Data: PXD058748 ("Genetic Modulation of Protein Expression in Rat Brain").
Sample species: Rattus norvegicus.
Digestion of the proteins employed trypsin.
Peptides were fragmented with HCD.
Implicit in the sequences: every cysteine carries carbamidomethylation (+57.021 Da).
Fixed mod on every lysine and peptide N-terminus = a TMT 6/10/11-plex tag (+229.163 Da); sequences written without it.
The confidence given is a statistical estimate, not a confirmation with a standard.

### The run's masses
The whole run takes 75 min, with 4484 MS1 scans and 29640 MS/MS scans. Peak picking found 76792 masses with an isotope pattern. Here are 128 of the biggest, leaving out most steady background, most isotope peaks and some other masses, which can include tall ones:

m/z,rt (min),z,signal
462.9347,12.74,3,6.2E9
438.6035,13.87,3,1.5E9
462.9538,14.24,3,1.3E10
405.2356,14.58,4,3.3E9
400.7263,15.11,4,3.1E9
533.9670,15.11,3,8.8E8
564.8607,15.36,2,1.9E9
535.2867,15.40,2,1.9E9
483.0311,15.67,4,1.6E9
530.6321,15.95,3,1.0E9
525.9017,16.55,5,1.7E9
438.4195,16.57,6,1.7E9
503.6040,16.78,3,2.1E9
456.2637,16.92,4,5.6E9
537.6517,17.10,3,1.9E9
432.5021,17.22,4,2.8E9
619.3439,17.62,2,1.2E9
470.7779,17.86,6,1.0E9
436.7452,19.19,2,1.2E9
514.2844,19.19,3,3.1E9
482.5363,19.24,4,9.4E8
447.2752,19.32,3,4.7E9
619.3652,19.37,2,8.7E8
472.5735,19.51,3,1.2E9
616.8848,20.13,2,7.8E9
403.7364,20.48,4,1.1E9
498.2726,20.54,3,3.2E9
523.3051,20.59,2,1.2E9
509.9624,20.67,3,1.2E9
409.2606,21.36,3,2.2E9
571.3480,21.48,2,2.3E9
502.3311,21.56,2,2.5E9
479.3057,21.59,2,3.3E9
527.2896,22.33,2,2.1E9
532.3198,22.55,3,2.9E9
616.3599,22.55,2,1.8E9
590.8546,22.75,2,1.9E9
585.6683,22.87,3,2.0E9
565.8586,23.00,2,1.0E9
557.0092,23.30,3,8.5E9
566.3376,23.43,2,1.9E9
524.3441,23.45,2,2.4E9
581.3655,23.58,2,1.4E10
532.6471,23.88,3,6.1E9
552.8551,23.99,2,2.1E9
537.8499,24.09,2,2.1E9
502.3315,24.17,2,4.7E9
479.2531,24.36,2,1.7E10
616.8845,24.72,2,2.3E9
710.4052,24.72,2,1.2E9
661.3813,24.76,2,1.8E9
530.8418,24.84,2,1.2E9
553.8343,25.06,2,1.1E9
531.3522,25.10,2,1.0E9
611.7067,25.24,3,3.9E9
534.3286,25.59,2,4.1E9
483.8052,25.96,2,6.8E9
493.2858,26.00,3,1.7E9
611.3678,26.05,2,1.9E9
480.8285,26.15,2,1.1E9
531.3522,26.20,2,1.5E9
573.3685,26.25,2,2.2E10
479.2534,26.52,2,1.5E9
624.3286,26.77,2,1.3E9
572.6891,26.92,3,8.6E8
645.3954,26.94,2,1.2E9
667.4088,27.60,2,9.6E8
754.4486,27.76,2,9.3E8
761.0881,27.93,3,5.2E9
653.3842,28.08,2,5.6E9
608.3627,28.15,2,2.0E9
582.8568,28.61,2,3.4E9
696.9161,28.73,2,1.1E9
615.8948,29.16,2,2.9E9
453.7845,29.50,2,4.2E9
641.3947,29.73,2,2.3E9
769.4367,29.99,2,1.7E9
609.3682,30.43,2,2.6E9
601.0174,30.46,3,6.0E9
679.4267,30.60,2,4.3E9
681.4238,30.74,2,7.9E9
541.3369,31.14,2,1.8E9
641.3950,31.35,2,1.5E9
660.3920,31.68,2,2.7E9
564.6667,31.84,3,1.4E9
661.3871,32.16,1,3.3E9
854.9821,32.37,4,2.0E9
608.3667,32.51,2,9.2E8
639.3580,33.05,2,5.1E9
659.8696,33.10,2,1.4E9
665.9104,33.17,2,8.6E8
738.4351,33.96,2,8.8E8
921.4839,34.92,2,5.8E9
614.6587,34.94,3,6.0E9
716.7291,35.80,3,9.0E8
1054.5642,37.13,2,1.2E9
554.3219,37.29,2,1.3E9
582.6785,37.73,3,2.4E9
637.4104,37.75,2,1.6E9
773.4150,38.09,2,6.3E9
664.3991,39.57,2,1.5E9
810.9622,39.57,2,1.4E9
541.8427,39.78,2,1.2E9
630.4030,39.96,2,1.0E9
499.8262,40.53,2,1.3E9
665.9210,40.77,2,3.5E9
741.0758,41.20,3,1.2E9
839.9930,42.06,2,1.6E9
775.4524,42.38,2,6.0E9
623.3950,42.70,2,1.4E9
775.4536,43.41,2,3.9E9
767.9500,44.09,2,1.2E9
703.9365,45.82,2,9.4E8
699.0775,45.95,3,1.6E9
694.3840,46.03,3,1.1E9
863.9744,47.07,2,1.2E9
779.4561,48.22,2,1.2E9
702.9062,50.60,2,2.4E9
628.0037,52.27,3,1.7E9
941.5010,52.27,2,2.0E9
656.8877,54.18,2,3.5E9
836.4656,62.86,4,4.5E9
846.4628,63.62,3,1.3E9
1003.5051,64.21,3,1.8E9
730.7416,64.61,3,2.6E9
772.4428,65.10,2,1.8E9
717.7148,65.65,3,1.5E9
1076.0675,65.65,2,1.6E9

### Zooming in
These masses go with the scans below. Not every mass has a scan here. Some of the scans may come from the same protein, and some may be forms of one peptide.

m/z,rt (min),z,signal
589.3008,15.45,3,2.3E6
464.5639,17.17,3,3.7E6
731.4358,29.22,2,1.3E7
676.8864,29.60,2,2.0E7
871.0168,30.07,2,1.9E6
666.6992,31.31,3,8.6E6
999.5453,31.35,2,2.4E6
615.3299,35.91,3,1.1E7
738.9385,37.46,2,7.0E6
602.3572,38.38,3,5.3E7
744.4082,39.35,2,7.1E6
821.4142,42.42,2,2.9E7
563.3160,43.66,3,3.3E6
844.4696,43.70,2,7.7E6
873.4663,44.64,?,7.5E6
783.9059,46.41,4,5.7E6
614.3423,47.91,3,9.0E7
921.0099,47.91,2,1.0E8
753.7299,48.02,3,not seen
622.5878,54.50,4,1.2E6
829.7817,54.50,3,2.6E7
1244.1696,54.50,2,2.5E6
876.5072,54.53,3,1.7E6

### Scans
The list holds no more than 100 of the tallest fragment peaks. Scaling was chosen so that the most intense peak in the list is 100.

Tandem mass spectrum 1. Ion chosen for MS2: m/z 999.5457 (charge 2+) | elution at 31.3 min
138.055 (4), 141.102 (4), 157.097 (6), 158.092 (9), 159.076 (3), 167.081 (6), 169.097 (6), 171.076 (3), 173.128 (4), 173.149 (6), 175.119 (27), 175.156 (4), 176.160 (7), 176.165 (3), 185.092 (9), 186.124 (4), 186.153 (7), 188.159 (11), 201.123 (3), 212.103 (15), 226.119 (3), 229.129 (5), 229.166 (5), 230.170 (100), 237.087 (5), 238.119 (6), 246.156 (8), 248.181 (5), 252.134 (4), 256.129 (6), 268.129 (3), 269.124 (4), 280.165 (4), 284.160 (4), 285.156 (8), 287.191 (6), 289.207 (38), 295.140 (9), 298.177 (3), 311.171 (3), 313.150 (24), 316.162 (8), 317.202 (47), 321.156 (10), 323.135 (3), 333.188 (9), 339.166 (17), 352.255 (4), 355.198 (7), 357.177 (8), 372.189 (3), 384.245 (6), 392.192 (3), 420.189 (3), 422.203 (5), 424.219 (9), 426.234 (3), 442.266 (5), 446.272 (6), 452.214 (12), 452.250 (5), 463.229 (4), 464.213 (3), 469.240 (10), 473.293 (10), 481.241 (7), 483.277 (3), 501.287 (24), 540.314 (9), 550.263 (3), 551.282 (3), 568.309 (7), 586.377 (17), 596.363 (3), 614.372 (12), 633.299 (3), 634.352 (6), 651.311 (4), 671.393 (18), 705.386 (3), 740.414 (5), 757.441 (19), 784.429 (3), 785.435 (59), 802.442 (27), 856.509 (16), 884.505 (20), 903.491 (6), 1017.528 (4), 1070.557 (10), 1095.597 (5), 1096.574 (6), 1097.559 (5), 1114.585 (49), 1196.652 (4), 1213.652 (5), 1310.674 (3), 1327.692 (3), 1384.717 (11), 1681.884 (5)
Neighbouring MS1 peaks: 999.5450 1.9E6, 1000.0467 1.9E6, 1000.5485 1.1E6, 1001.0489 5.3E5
What it could be:
1. SPSLGNVPNTPASTISAR | high
Peak annotations: 175.119 y1, 246.156 y2, 333.188 y3, 446.272 y4, 634.352 y6, 705.386 y7, 802.442 y8, 903.491 y9, 452.250 y9^2, 1017.528 y10, 1114.585 y11, 1213.652 y12, 1327.692 y13, 1384.717 y14, 1681.884 y17, 317.202 b1, 501.287 b3, 614.372 b4, 671.393 b5, 785.435 b6, 884.505 b7, 1095.597 b9, 1196.652 b10, 158.092 y1-17, 229.129 y2-17, 316.162 y3-17, 784.429 y8-18, 1096.574 y11-18, 1097.559 y11-17, 1310.674 y13-17, 483.277 b3-18, 596.363 b4-18, 289.207 a1, 473.293 a3, 586.377 a4, 757.441 a6, 856.509 a7, 141.102 internal PA-28, 157.097 internal PS-28, 159.076 internal AS, 167.081 internal PS-18, 169.097 internal PA, 173.128 internal SL-28, 185.092 internal PS, 201.123 internal SL, 212.103 internal PN, 238.119 internal PAS-18, 256.129 internal PAS, 280.165 internal PSL-18, 285.156 internal LGN, 295.140 internal PNT-18, 298.177 internal PSL, 311.171 internal NVP, 313.150 internal PNT, 355.198 internal PSLG, 357.177 internal TPAS, 372.189 internal SLGN, 469.240 internal PSLGN, 481.241 internal PNTPA, 568.309 internal PSLGNV, 230.170 intact tag

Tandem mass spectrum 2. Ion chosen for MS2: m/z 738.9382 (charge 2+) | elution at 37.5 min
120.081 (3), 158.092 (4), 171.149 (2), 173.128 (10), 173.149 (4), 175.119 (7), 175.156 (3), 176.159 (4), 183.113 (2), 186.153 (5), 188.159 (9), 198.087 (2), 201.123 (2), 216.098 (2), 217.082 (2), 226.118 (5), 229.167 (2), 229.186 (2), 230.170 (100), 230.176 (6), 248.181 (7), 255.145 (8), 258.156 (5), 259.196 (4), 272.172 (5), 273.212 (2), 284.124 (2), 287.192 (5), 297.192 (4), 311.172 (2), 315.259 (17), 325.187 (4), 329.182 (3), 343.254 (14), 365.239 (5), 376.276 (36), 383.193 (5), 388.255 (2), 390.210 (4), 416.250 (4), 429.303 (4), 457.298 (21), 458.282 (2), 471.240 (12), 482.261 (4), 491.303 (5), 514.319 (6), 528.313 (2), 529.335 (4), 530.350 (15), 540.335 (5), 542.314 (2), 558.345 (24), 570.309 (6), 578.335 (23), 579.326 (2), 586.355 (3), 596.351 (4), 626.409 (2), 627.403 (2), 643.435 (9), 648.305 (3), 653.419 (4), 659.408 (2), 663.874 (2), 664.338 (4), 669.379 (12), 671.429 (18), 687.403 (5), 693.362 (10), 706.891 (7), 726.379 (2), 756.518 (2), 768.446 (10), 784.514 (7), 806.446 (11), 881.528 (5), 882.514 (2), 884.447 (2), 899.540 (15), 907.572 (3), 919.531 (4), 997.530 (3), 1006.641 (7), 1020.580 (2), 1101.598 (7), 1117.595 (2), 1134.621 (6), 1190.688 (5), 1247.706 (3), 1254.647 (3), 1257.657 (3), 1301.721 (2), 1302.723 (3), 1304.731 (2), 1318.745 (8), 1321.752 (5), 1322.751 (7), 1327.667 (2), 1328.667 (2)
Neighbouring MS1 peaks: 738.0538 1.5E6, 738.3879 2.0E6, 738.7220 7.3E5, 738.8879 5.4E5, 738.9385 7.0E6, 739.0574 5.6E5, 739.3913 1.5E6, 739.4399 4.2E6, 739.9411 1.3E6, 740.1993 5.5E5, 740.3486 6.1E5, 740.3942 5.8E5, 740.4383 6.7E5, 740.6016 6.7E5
What it could be:
1. LNTIIDSDK | high
Peak annotations: 376.276 y1, 491.303 y2, 578.335 y3, 693.362 y4, 806.446 y5, 919.531 y6, 1020.580 y7, 1134.621 y8, 343.254 b1, 457.298 b2, 558.345 b3, 671.429 b4, 784.514 b5, 899.540 b6, 1101.598 b8, 1117.595 y8-17, 540.335 b3-18, 653.419 b4-18, 881.528 b6-18, 882.514 b6-17, 315.259 a1, 429.303 a2, 530.350 a3, 643.435 a4, 756.518 a5, 311.172 internal NTI-18, 329.182 internal NTI, 230.170 intact tag

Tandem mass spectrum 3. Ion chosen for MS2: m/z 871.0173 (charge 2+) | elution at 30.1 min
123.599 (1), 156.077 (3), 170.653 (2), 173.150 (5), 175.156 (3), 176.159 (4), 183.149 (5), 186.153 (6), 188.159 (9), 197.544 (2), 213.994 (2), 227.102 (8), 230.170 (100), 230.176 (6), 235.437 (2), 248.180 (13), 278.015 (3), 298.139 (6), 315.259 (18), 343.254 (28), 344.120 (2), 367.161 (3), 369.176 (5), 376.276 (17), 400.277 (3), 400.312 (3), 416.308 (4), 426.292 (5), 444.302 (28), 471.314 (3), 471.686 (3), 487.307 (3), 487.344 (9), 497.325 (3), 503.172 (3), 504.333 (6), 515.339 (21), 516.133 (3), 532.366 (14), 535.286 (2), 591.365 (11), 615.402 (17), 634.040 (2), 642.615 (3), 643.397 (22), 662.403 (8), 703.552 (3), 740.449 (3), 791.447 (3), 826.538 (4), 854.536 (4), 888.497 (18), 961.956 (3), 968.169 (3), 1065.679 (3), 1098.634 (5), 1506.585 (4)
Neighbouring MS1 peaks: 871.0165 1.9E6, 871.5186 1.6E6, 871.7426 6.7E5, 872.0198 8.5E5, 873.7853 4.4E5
What it could be:
1. LTAQPLPEASQK | high
Peak annotations: 376.276 y1, 504.333 y2, 591.365 y3, 662.403 y4, 791.447 y5, 888.497 y6, 1098.634 y8, 343.254 b1, 444.302 b2, 515.339 b3, 643.397 b4, 740.449 b5, 487.307 y2-17, 426.292 b2-18, 497.325 b3-18, 315.259 a1, 416.308 a2, 487.344 a3, 615.402 a4, 227.102 internal PE, 298.139 internal PEA, 230.170 intact tag

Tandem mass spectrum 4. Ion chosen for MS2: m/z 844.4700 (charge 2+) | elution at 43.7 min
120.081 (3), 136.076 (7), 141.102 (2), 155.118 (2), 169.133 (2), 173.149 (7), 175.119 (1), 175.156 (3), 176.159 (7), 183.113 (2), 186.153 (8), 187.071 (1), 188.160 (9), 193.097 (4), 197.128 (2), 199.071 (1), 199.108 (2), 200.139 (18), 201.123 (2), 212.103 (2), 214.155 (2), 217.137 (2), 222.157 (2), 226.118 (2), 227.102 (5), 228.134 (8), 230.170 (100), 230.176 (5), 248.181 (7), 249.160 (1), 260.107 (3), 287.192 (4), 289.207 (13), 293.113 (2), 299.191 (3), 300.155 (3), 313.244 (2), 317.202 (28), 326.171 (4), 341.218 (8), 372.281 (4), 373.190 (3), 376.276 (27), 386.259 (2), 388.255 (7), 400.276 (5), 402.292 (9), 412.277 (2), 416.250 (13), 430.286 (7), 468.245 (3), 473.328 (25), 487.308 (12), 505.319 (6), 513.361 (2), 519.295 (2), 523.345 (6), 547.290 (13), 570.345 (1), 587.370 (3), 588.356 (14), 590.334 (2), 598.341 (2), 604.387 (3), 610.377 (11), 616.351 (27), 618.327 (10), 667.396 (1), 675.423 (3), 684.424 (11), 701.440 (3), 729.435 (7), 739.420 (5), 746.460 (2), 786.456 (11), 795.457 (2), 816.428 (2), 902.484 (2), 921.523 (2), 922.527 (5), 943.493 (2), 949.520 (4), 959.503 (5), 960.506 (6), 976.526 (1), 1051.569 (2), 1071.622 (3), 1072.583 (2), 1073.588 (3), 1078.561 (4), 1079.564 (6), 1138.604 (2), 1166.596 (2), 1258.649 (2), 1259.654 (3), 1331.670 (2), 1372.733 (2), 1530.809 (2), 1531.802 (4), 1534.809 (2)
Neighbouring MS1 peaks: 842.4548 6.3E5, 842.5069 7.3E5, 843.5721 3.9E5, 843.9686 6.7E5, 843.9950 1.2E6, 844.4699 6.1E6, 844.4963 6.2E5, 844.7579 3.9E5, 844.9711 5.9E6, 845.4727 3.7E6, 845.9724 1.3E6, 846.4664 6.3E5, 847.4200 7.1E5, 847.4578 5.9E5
What it could be:
1. SLGELGYESFK | high
Peak annotations: 376.276 y1, 523.345 y2, 610.377 y3, 739.420 y4, 902.484 y5, 959.503 y6, 1072.583 y7, 1258.649 y9, 317.202 b1, 430.286 b2, 487.308 b3, 616.351 b4, 729.435 b5, 786.456 b6, 949.520 b7, 1078.561 b8, 412.277 b2-18, 598.341 b4-18, 289.207 a1, 402.292 a2, 588.356 a4, 701.440 a5, 921.523 a7, 300.155 internal LGE, 120.081 immonium F, 136.076 immonium Y, 230.170 intact tag, 960.506 y6 isotope, 1259.654 y9 isotope

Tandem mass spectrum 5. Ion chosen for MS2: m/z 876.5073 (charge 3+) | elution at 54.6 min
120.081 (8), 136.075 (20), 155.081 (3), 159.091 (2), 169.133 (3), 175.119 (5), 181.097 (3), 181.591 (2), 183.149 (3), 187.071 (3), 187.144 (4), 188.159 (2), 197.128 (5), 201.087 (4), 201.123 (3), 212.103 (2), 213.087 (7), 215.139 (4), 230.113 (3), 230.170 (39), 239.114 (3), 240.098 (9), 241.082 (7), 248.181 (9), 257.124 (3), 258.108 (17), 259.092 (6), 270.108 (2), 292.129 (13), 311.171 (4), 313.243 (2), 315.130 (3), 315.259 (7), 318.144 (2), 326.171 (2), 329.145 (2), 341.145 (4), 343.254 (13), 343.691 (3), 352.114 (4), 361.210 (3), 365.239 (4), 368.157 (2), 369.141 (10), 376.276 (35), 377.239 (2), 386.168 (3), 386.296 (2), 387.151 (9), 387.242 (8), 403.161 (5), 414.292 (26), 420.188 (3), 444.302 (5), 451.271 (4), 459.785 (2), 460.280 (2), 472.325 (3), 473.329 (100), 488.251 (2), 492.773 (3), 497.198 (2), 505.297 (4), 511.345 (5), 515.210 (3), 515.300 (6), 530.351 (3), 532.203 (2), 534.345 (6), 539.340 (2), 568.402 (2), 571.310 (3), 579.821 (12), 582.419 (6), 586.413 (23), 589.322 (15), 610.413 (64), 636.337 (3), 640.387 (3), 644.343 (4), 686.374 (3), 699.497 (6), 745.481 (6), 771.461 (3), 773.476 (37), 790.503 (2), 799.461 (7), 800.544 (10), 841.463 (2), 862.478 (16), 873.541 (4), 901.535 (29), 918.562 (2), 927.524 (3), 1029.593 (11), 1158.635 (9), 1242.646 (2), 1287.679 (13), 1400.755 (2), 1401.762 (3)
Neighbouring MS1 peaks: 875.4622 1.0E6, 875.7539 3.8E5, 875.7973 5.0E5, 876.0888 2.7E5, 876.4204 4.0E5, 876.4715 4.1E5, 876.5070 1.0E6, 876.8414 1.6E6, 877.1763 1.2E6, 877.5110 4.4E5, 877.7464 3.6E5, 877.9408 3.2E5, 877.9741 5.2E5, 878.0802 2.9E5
What it could be:
1. IAPVYQQEEIAEGAVTILPK | high
Peak annotations: 376.276 y1, 473.329 y2, 586.413 y3, 699.497 y4, 800.544 y5, 343.254 b1, 414.292 b2, 511.345 b3, 610.413 b4, 773.476 b5, 901.535 b6, 1029.593 b7, 1158.635 b8, 1287.679 b9, 1400.755 b10, 568.402 y3-18, 315.259 a1, 386.296 a2, 582.419 a4, 745.481 a5, 873.541 a6, 169.133 internal PV-28, 187.071 internal EG, 187.144 internal TI-28, 197.128 internal PV, 201.087 internal AE, 201.123 internal VT, 215.139 internal TI, 230.113 internal QE-28, 240.098 internal QE-18, 241.082 internal EE-18, 257.124 internal QQ, 258.108 internal QE, 259.092 internal EE, 292.129 internal YQ, 329.145 internal AEGA, 368.157 internal QQE-18, 369.141 internal QEE-18, 386.168 internal QQE, 387.151 internal QEE, 420.188 internal YQQ, 488.251 internal PVYQ, 515.210 internal QQEE, 136.075 immonium Y, 230.170 intact tag, 1401.762 b10 isotope

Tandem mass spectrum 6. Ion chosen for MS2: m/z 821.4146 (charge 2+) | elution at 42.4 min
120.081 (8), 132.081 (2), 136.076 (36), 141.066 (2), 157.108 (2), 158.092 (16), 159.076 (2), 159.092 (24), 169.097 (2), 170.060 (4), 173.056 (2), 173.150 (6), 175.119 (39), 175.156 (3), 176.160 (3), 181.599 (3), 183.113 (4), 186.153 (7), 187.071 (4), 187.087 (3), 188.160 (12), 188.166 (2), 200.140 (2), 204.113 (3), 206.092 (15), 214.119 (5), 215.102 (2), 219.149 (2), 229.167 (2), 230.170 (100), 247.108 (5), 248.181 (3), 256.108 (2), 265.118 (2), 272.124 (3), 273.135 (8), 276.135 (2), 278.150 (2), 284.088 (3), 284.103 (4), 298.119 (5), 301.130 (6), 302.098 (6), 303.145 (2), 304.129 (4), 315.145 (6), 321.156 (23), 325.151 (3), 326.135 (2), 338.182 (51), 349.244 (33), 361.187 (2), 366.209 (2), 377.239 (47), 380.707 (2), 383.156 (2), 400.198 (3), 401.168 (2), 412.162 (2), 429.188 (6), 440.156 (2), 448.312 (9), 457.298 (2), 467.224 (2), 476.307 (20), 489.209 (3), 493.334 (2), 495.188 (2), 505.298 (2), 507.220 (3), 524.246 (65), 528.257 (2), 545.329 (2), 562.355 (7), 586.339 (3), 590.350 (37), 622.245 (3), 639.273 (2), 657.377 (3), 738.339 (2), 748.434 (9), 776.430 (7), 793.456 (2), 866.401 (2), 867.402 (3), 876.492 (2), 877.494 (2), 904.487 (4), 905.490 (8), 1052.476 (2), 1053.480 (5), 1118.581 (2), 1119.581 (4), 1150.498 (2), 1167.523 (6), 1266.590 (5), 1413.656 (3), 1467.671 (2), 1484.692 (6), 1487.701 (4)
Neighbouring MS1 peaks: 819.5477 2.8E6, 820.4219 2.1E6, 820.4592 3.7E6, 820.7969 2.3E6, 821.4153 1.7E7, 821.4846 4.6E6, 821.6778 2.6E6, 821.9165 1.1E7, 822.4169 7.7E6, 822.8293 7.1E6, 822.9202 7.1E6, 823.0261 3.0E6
What it could be:
1. FVNWQVDGEYR | high
Peak annotations: 175.119 y1, 338.182 y2, 467.224 y3, 524.246 y4, 639.273 y5, 738.339 y6, 866.401 y7, 1052.476 y8, 377.239 b1, 476.307 b2, 590.350 b3, 776.430 b4, 904.487 b5, 1118.581 b7, 157.108 y1-18, 158.092 y1-17, 321.156 y2-17, 507.220 y4-17, 622.245 y5-17, 349.244 a1, 448.312 a2, 562.355 a3, 748.434 a4, 876.492 a5, 159.076 internal GE-28, 173.056 internal DG, 187.071 internal GE, 214.119 internal VN, 215.102 internal VD, 272.124 internal VDG, 273.135 internal NW-28, 284.088 internal DGE-18, 301.130 internal NW, 302.098 internal DGE, 315.145 internal WQ, 400.198 internal VNW, 401.168 internal VDGE, 429.188 internal NWQ, 528.257 internal VNWQ, 120.081 immonium F, 136.076 immonium Y, 159.092 immonium W, 230.170 intact tag

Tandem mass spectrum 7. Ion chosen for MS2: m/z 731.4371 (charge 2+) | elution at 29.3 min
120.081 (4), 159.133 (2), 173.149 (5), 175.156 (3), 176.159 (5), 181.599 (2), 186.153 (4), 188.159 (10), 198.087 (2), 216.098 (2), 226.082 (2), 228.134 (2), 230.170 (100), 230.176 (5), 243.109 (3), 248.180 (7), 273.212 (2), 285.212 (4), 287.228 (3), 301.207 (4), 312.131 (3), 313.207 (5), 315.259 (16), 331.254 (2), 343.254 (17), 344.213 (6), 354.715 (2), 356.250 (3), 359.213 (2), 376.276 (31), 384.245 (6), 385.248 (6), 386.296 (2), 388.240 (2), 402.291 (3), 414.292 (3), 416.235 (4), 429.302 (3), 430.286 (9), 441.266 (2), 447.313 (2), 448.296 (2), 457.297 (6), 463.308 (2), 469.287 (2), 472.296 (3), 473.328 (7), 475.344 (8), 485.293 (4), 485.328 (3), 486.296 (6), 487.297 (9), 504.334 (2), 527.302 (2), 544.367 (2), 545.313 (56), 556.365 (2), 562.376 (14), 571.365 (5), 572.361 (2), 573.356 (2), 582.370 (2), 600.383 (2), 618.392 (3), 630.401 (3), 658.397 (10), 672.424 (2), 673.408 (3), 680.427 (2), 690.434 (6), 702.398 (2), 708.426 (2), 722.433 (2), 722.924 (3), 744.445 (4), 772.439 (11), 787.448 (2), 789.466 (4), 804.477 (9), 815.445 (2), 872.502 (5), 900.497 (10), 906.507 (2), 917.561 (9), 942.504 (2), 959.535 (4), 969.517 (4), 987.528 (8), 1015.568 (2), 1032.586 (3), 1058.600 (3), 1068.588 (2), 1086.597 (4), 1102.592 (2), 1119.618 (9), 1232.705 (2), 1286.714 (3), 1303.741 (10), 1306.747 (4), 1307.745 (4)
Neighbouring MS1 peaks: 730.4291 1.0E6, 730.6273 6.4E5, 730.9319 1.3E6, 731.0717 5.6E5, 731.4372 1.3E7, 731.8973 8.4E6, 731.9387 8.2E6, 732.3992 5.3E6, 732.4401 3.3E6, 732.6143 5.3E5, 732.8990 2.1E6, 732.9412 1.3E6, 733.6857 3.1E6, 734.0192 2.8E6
What it could be:
1. LSDINQSVK | high
Peak annotations: 376.276 y1, 475.344 y2, 562.376 y3, 690.434 y4, 804.477 y5, 917.561 y6, 1032.586 y7, 1119.618 y8, 343.254 b1, 430.286 b2, 545.313 b3, 658.397 b4, 772.439 b5, 900.497 b6, 987.528 b7, 1086.597 b8, 544.367 y3-18, 672.424 y4-18, 673.408 y4-17, 787.448 y5-17, 1015.568 y7-17, 1102.592 y8-17, 527.302 b3-18, 969.517 b7-18, 1068.588 b8-18, 315.259 a1, 402.291 a2, 630.401 a4, 744.445 a5, 872.502 a6, 959.535 a7, 1058.600 a8, 722.433 parent-18^2, 722.924 parent-17^2, 198.087 internal QS-18, 216.098 internal QS, 228.134 internal IN, 243.109 internal NQ, 230.170 intact tag

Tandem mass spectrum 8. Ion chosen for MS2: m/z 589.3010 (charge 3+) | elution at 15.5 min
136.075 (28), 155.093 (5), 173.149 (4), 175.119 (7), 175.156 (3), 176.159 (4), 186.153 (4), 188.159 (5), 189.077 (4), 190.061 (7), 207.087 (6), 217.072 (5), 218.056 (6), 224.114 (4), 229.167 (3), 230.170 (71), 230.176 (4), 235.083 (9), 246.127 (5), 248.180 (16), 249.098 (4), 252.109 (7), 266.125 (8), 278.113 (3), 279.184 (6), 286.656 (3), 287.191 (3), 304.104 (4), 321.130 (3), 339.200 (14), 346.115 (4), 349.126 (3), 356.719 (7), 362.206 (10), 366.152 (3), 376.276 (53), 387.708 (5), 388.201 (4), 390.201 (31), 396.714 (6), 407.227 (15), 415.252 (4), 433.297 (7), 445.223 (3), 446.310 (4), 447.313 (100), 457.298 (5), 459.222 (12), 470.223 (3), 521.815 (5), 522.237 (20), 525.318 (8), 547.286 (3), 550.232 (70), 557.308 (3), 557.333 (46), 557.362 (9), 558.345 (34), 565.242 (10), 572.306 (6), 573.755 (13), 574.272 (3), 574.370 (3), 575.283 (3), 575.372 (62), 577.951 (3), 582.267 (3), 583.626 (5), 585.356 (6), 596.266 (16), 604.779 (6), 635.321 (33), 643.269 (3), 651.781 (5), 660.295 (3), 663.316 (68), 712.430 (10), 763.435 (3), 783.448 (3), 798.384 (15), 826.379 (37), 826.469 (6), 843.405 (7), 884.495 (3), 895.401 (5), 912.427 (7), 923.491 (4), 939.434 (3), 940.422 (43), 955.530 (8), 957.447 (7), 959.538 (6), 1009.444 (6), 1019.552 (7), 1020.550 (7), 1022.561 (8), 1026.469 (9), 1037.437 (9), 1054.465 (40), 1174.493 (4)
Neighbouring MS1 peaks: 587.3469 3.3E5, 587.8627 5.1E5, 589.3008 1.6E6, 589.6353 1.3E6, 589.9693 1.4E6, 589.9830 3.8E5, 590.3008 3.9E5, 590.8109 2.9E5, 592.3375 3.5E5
What it could be:
1. CCLYNNHQAK | high
Peak annotations: 376.276 y1, 447.313 y2, 575.372 y3, 712.430 y4, 356.719 y4^2, 826.469 y5, 390.201 b1, 550.232 b2, 663.316 b3, 826.379 b4, 940.422 b5, 1054.465 b6, 596.266 b7^2, 660.295 b8^2, 557.362 y3-18, 558.345 y3-17, 923.491 y6-17, 1037.437 b6-17, 1174.493 b7-17, 651.781 b8-17^2, 362.206 a1, 522.237 a2, 635.321 a3, 798.384 a4, 912.427 a5, 1026.469 a6, 583.626 parent-17^3, 224.114 internal NH-28, 252.109 internal NH, 266.125 internal HQ, 278.113 internal YN, 366.152 internal NNH, 136.075 immonium Y, 230.170 intact tag

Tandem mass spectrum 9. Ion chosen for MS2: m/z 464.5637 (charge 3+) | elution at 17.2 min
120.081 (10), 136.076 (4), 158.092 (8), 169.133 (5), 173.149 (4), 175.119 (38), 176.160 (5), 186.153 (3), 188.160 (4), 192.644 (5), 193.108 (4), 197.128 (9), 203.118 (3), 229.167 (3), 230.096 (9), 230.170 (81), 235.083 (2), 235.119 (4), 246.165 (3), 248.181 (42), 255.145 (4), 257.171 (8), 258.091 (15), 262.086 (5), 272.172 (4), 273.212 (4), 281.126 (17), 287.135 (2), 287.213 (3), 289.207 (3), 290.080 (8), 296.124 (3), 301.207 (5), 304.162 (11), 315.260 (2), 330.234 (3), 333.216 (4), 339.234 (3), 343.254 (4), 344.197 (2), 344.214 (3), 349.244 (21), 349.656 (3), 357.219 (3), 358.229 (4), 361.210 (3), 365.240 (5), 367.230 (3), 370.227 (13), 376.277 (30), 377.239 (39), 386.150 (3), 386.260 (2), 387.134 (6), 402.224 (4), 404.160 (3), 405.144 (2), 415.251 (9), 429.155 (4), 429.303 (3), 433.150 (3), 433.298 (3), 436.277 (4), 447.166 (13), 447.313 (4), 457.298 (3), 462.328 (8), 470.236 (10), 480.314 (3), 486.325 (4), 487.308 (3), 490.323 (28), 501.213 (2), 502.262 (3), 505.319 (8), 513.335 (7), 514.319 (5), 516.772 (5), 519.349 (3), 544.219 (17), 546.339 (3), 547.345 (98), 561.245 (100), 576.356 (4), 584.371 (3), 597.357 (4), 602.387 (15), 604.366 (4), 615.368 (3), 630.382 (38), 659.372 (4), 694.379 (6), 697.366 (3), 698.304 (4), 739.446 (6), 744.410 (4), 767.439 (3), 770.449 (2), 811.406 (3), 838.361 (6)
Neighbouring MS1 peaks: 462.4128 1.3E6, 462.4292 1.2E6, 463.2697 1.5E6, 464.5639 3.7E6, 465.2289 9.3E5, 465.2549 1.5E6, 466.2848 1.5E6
What it could be:
1. FLGM(+15.99)HPCER | high
Peak annotations: 175.119 y1, 304.162 y2, 561.245 y4, 281.126 y4^2, 698.304 y5, 349.656 y5^2, 377.239 b1, 490.323 b2, 547.345 b3, 694.379 b4, 158.092 y1-17, 287.135 y2-17, 447.166 y3-17, 544.219 y4-17, 838.361 y7-64, 630.382 b4-64, 767.439 b5-64, 349.244 a1, 462.328 a2, 519.349 a3, 230.096 internal PC-28, 235.119 internal HP, 258.091 internal PC, 262.086 internal CE-28, 290.080 internal CE, 387.134 internal PCE, 120.081 immonium F, 230.170 intact tag

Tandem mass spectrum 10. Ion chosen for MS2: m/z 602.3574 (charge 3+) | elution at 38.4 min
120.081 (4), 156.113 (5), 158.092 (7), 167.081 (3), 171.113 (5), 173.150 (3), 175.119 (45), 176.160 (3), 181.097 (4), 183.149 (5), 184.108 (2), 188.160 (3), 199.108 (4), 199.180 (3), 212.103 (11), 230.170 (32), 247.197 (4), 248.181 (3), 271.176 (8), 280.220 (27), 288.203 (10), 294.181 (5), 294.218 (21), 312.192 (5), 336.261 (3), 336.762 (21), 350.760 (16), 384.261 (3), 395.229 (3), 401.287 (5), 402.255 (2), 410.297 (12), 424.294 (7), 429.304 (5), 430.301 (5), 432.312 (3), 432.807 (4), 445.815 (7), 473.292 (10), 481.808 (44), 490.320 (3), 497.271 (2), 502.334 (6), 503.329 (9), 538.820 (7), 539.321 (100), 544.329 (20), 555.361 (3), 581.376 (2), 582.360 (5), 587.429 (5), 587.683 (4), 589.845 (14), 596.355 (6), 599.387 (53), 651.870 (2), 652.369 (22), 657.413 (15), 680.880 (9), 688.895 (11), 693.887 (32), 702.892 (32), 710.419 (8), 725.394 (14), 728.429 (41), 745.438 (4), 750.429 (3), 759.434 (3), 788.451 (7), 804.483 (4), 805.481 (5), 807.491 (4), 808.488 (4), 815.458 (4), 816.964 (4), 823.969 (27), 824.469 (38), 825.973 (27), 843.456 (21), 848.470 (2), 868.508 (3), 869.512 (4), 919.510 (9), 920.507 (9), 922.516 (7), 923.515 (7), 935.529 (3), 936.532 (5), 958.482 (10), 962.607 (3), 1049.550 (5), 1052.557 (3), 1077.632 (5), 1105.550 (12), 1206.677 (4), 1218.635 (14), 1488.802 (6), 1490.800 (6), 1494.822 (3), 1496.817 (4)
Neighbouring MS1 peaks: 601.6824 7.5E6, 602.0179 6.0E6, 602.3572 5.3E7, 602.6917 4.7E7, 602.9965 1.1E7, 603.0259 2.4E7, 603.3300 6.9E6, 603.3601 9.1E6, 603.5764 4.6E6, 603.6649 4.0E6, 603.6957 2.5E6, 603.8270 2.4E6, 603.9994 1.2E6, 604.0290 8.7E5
What it could be:
1. KLFDDEPTIIR | high
Peak annotations: 175.119 y1, 288.203 y2, 401.287 y3, 502.334 y4, 599.387 y5, 728.429 y6, 843.456 y7, 958.482 y8, 1105.550 y9, 1218.635 y10, 587.429 b1, 294.218 b1^2, 350.760 b2^2, 424.294 b3^2, 962.607 b4, 481.808 b4^2, 1077.632 b5, 539.321 b5^2, 1206.677 b6, 652.369 b7^2, 702.892 b8^2, 759.434 b9^2, 158.092 y1-17, 271.176 y2-17, 384.261 y3-17, 581.376 y5-18, 582.360 y5-17, 710.419 y6-18, 473.292 b4-17^2, 693.887 b8-18^2, 750.429 b9-18^2, 596.355 parent-18^3, 171.113 internal PT-28, 181.097 internal PT-18, 199.108 internal PT, 294.181 internal PTI-18, 312.192 internal PTI, 120.081 immonium F, 230.170 intact tag

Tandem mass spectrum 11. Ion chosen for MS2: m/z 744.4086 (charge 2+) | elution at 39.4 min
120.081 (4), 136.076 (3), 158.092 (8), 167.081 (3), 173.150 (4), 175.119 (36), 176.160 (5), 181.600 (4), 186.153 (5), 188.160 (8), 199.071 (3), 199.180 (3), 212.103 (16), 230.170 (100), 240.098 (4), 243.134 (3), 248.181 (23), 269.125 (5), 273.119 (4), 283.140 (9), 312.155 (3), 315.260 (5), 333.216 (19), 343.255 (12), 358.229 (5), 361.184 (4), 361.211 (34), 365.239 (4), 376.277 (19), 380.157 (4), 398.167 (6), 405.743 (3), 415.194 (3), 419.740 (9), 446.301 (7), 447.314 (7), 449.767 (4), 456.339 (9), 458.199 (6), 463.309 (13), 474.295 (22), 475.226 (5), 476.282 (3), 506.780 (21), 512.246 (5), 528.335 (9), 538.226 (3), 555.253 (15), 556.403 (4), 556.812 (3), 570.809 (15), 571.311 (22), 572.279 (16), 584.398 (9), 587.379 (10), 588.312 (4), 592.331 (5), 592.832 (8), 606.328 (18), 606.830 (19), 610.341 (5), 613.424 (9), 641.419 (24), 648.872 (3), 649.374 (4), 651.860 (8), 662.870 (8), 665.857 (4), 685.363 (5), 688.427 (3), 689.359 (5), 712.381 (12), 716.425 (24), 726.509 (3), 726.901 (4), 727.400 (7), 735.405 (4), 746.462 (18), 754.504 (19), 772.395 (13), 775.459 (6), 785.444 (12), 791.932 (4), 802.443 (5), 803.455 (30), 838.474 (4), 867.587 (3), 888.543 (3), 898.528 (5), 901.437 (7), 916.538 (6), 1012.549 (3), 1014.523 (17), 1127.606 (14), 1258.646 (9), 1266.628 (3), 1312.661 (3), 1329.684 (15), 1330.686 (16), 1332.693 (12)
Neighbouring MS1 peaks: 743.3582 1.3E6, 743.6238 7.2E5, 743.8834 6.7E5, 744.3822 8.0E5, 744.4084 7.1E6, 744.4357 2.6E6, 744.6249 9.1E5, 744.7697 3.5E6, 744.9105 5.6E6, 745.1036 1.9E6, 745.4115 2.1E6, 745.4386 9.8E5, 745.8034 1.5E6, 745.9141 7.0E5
What it could be:
1. MILESIPNADR | high
Peak annotations: 175.119 y1, 361.184 y3, 475.226 y4, 572.279 y5, 685.363 y6, 772.395 y7, 901.437 y8, 1014.523 y9, 1127.606 y10, 361.211 b1, 474.295 b2, 587.379 b3, 716.425 b4, 803.455 b5, 916.538 b6, 158.092 y1-17, 273.119 y2-17, 458.199 y4-17, 555.253 y5-17, 785.444 b5-18, 898.528 b6-18, 333.216 a1, 446.301 a2, 688.427 a4, 775.459 a5, 888.543 a6, 735.405 parent-18^2, 283.140 internal PNA, 398.167 internal PNAD, 230.170 intact tag

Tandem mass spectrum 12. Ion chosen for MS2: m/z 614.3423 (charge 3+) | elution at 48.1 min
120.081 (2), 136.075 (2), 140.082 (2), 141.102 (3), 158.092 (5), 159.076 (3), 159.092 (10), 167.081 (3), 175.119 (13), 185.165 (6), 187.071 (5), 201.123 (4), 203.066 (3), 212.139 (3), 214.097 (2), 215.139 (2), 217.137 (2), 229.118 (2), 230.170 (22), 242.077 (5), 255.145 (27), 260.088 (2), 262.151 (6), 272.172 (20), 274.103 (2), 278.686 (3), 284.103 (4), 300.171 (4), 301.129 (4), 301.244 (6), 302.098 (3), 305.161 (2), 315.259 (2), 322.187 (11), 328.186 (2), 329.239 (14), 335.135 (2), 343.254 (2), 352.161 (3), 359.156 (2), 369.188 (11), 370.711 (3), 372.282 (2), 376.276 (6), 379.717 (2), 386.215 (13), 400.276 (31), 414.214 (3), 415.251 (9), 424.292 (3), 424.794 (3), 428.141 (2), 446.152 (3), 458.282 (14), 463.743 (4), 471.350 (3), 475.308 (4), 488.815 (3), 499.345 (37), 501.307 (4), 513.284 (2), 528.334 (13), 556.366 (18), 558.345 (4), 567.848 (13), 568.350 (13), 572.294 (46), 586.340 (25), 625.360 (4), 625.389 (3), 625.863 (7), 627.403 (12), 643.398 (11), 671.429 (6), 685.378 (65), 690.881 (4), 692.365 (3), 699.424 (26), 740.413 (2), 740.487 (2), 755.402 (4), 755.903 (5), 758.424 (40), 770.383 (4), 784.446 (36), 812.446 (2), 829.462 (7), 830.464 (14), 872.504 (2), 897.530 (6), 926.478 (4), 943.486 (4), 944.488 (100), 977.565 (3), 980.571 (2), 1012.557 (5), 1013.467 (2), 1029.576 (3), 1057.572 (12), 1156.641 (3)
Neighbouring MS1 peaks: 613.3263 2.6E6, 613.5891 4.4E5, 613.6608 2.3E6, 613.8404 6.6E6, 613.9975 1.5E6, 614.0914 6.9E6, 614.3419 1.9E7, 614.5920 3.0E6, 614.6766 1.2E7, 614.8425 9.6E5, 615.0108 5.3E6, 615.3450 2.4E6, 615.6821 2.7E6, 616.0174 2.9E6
What it could be:
1. VAVGSDADLVIWNPR | high
Peak annotations: 175.119 y1, 272.172 y2, 386.215 y3, 572.294 y4, 685.378 y5, 784.446 y6, 897.530 y7, 1012.557 y8, 329.239 b1, 400.276 b2, 499.345 b3, 556.366 b4, 643.398 b5, 758.424 b6, 829.462 b7, 944.488 b8, 1057.572 b9, 1156.641 b10, 158.092 y1-17, 255.145 y2-17, 369.188 y3-17, 625.389 b5-18, 740.413 b6-18, 926.478 b8-18, 301.244 a1, 372.282 a2, 471.350 a3, 1029.576 a9, 159.076 internal DA-28, 187.071 internal DA, 201.123 internal DL-28, 203.066 internal SD, 229.118 internal DL, 242.077 internal GSD-18, 260.088 internal GSD, 274.103 internal SDA, 300.171 internal IW, 301.129 internal WN, 302.098 internal DAD, 328.186 internal DLV, 359.156 internal VGSD, 414.214 internal IWN, 513.284 internal VIWN, 159.092 immonium W, 230.170 intact tag

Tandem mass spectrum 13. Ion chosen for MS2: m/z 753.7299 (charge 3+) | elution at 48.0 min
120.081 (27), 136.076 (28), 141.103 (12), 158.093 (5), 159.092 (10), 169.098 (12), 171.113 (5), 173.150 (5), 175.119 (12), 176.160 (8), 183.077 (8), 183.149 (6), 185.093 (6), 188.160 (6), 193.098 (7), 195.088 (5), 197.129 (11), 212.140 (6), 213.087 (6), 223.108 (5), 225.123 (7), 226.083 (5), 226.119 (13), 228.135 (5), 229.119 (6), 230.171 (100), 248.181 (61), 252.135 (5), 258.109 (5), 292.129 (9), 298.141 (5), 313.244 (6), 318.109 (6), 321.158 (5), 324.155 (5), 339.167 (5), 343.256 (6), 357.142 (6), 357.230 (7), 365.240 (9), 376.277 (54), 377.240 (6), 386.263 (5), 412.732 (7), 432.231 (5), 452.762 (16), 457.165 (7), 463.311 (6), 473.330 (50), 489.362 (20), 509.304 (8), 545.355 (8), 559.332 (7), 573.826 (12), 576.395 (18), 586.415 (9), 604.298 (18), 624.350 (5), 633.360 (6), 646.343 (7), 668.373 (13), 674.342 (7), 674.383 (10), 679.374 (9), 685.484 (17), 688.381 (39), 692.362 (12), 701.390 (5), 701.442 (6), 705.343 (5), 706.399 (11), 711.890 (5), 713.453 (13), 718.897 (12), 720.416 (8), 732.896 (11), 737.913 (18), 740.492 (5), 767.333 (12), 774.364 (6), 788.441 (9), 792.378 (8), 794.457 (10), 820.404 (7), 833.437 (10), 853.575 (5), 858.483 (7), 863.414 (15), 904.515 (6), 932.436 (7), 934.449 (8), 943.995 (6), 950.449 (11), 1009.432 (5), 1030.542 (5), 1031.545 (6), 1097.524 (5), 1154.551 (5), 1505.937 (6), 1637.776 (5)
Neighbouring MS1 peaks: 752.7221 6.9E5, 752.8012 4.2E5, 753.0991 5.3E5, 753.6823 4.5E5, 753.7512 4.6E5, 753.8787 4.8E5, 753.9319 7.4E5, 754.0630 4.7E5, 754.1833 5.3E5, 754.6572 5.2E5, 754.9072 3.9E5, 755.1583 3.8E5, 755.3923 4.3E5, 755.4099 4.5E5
What it could be:
1. MQDTSASFGYQLDLPK | high
Peak annotations: 376.277 y1, 473.330 y2, 586.415 y3, 701.442 y4, 604.298 b3, 705.343 b4, 792.378 b5, 863.414 b6, 950.449 b7, 1097.524 b8, 774.364 b5-18, 932.436 b7-18, 292.129 internal SFG, 120.081 immonium F, 136.076 immonium Y, 230.171 intact tag

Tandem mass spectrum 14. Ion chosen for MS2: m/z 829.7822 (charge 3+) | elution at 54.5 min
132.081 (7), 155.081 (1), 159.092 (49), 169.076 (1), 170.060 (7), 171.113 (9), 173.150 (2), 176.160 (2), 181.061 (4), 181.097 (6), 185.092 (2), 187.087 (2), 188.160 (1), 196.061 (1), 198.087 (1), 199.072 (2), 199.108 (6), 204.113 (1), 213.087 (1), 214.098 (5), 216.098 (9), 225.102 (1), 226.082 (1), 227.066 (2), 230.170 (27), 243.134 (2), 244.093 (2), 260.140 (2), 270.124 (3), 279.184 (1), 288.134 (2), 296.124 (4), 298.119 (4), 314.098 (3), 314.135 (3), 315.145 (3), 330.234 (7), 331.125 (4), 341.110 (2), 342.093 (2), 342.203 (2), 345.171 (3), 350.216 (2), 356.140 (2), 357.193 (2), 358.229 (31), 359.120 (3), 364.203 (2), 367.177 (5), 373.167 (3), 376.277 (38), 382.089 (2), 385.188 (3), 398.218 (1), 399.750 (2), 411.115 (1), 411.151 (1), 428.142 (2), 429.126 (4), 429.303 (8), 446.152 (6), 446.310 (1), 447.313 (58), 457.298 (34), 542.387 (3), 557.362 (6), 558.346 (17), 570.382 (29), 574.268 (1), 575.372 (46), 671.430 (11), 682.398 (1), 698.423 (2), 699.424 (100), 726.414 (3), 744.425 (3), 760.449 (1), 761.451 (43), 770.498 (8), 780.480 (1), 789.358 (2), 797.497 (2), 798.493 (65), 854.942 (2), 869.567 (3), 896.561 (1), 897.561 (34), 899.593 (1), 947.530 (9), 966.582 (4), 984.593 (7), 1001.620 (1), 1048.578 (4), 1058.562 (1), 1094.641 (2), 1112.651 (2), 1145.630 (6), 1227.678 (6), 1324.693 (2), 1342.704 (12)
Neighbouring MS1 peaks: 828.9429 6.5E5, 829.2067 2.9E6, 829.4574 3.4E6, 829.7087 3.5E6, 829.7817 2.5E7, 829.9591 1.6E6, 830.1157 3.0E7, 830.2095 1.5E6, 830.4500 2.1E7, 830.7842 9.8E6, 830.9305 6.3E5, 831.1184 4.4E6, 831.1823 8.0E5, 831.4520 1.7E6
What it could be:
1. QVLEVVSQDDPTWWQAK | high
Peak annotations: 376.277 y1, 447.313 y2, 575.372 y3, 761.451 y4, 947.530 y5, 1048.578 y6, 1145.630 y7, 358.229 b1, 457.298 b2, 570.382 b3, 699.424 b4, 798.493 b5, 897.561 b6, 984.593 b7, 1112.651 b8, 1227.678 b9, 1342.704 b10, 557.362 y3-18, 558.346 y3-17, 744.425 y4-17, 682.398 b4-17, 780.480 b5-18, 966.582 b7-18, 1094.641 b8-18, 1324.693 b10-18, 330.234 a1, 429.303 a2, 542.387 a3, 671.430 a4, 770.498 a5, 869.567 a6, 171.113 internal PT-28, 181.097 internal PT-18, 185.092 internal DP-28, 198.087 internal SQ-18, 199.108 internal PT, 213.087 internal DP, 216.098 internal SQ, 243.134 internal LE, 244.093 internal QD, 260.140 internal TW-28, 270.124 internal TW-18, 288.134 internal TW, 296.124 internal DPT-18, 314.135 internal DPT, 315.145 internal WQ, 331.125 internal SQD, 342.203 internal VLE, 345.171 internal WW-28, 359.120 internal QDD, 367.177 internal PTW-18, 373.167 internal WW, 385.188 internal PTW, 446.152 internal SQDD, 159.092 immonium W, 230.170 intact tag

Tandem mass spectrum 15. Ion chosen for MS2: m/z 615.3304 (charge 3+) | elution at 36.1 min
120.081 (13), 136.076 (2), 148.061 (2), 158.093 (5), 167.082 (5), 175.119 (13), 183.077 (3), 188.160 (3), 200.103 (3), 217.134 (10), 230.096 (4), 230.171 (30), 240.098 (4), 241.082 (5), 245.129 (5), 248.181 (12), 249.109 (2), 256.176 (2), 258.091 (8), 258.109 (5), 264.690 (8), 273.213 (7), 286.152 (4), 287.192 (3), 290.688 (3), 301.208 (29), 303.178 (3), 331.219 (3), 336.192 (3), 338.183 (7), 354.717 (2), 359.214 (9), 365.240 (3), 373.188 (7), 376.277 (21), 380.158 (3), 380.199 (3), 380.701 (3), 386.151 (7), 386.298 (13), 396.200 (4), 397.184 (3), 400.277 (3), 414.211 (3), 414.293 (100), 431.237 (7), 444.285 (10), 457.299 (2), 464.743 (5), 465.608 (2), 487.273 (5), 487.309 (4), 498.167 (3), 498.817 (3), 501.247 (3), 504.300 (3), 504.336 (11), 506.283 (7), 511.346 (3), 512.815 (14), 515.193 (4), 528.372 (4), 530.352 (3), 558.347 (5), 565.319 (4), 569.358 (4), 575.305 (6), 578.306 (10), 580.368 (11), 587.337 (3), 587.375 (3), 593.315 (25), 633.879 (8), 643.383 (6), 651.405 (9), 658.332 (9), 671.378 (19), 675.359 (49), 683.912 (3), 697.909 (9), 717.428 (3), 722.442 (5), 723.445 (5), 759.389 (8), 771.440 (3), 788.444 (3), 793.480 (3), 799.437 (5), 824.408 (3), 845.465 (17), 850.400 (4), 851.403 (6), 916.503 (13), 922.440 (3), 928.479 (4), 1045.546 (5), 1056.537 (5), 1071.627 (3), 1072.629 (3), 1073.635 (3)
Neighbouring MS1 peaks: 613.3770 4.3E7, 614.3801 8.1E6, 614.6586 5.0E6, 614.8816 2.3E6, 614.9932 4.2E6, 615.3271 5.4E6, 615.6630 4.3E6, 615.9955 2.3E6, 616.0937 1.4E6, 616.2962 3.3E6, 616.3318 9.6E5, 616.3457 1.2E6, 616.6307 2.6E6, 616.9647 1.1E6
What it could be:
1. AIPCQEAGLPFQQR | high
Peak annotations: 175.119 y1, 303.178 y2, 431.237 y3, 578.306 y4, 675.359 y5, 338.183 y5^2, 788.444 y6, 845.465 y7, 916.503 y8, 1045.546 y9, 301.208 b1, 414.293 b2, 511.346 b3, 671.378 b4, 799.437 b5, 928.479 b6, 1056.537 b8, 158.093 y1-17, 286.152 y2-17, 414.211 y3-17, 658.332 y5-17, 273.213 a1, 386.298 a2, 643.383 a4, 771.440 a5, 217.134 internal PF-28, 230.096 internal PC-28, 240.098 internal QE-18, 245.129 internal PF, 258.091 internal PC, 258.109 internal QE, 373.188 internal PFQ, 386.151 internal PCQ, 501.247 internal PFQQ, 515.193 internal PCQE, 120.081 immonium F, 230.171 intact tag
Likely interfering peptide: EFSPCAQAAFQK [z=3] - 376.277 y1, 504.336 y2, 506.283 b2, 593.315 b3, 651.405 y3, 722.442 y4, 793.480 y5, 850.400 b5

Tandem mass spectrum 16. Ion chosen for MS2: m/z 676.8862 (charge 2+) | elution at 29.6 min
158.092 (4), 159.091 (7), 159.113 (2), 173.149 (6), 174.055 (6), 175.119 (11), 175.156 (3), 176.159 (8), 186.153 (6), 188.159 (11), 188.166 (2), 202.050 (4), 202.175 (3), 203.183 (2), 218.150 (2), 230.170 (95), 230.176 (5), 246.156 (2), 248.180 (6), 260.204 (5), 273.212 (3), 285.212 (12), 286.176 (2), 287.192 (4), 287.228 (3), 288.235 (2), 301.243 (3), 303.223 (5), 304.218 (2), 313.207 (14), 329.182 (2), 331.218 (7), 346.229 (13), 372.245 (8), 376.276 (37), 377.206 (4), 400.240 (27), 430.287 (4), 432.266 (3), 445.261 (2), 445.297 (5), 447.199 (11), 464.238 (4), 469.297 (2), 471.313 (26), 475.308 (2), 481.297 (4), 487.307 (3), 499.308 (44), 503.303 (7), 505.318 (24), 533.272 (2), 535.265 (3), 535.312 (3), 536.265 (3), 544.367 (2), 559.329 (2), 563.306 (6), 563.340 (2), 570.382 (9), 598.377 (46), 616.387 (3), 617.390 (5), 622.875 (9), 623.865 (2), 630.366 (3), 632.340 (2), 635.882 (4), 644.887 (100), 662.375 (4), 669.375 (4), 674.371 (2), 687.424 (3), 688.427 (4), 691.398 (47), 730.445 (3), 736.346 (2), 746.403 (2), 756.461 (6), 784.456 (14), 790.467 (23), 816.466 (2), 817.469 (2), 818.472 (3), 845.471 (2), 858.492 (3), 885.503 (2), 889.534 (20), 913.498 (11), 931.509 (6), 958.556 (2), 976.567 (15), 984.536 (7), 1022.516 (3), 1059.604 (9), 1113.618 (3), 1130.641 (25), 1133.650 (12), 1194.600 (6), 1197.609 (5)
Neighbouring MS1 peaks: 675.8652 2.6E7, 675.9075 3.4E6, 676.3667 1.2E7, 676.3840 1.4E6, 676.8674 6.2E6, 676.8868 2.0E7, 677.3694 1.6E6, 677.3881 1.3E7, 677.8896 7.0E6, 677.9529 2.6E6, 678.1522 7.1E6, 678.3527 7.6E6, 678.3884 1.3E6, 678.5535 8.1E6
What it could be:
1. M(+15.99)SVVWEK | high
Peak annotations: 376.276 y1, 505.318 y2, 691.398 y3, 790.467 y4, 889.534 y5, 976.567 y6, 377.206 b1, 464.238 b2, 563.306 b3, 662.375 b4, 487.307 y2-18, 674.371 y3-17, 958.556 y6-18, 400.240 b2-64, 499.308 b3-64, 598.377 b4-64, 784.456 b5-64, 913.498 b6-64, 535.312 a3, 644.887 parent-64^2, 286.176 internal SVV, 159.091 immonium W, 230.170 intact tag

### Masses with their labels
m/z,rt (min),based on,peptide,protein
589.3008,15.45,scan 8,CCLYNNHQAK,Naa35
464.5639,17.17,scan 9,FLGM(+15.99)HPCER,Copg1
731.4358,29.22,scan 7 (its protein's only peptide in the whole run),LSDINQSVK,Fars2 (rests on one peptide)
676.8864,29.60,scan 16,M(+15.99)SVVWEK,Dpysl4
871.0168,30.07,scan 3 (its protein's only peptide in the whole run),LTAQPLPEASQK,Npdc1 (rests on one peptide)
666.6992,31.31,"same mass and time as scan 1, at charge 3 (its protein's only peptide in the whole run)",SPSLGNVPNTPASTISAR,Cep170b (rests on one peptide)
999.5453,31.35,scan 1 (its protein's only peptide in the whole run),SPSLGNVPNTPASTISAR,Cep170b (rests on one peptide)
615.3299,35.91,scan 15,AIPCQEAGLPFQQR,Mpp3
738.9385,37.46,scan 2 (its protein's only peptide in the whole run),LNTIIDSDK,Abcc4 (rests on one peptide)
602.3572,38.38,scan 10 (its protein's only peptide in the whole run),KLFDDEPTIIR,Cmpk2 (rests on one peptide)
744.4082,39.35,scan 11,MILESIPNADR,Naa35
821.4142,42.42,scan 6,FVNWQVDGEYR,Tomm40
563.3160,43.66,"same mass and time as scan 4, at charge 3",SLGELGYESFK,Ogfrl1
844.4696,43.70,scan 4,SLGELGYESFK,Ogfrl1
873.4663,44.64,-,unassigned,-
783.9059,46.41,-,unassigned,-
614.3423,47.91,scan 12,VAVGSDADLVIWNPR,Dpysl4
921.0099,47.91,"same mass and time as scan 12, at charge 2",VAVGSDADLVIWNPR,Dpysl4
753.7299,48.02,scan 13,MQDTSASFGYQLDLPK,Tomm40
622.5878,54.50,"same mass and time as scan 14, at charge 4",QVLEVVSQDDPTWWQAK,Mpp3
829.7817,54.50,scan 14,QVLEVVSQDDPTWWQAK,Mpp3
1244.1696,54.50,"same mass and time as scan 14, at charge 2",QVLEVVSQDDPTWWQAK,Mpp3
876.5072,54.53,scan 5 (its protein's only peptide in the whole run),IAPVYQQEEIAEGAVTILPK,Grm8 (rests on one peptide)

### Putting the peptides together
- Scans 6 and 13: 2 peptides of Mitochondrial import receptor subunit TOM40 homolog (Tomm40, Q75Q40). These scans cover residues 185-195 and 294-309 of its 361 residues.
- Scans 8 and 11: 2 peptides of N-alpha-acetyltransferase 35, NatC auxiliary subunit (Naa35, Q6DKG0). These scans cover residues 409-418 and 668-678 of its 725 residues.
- Scans 12 and 16: 2 peptides of Dihydropyrimidinase-related protein 4 (Dpysl4, Q62951). These scans cover residues 354-360 and 393-407 of its 564 residues.
- Scans 14 and 15: 2 peptides of MAGUK p55 subfamily member 3 (Mpp3, O88954). These scans cover residues 244-274 of its 585 residues.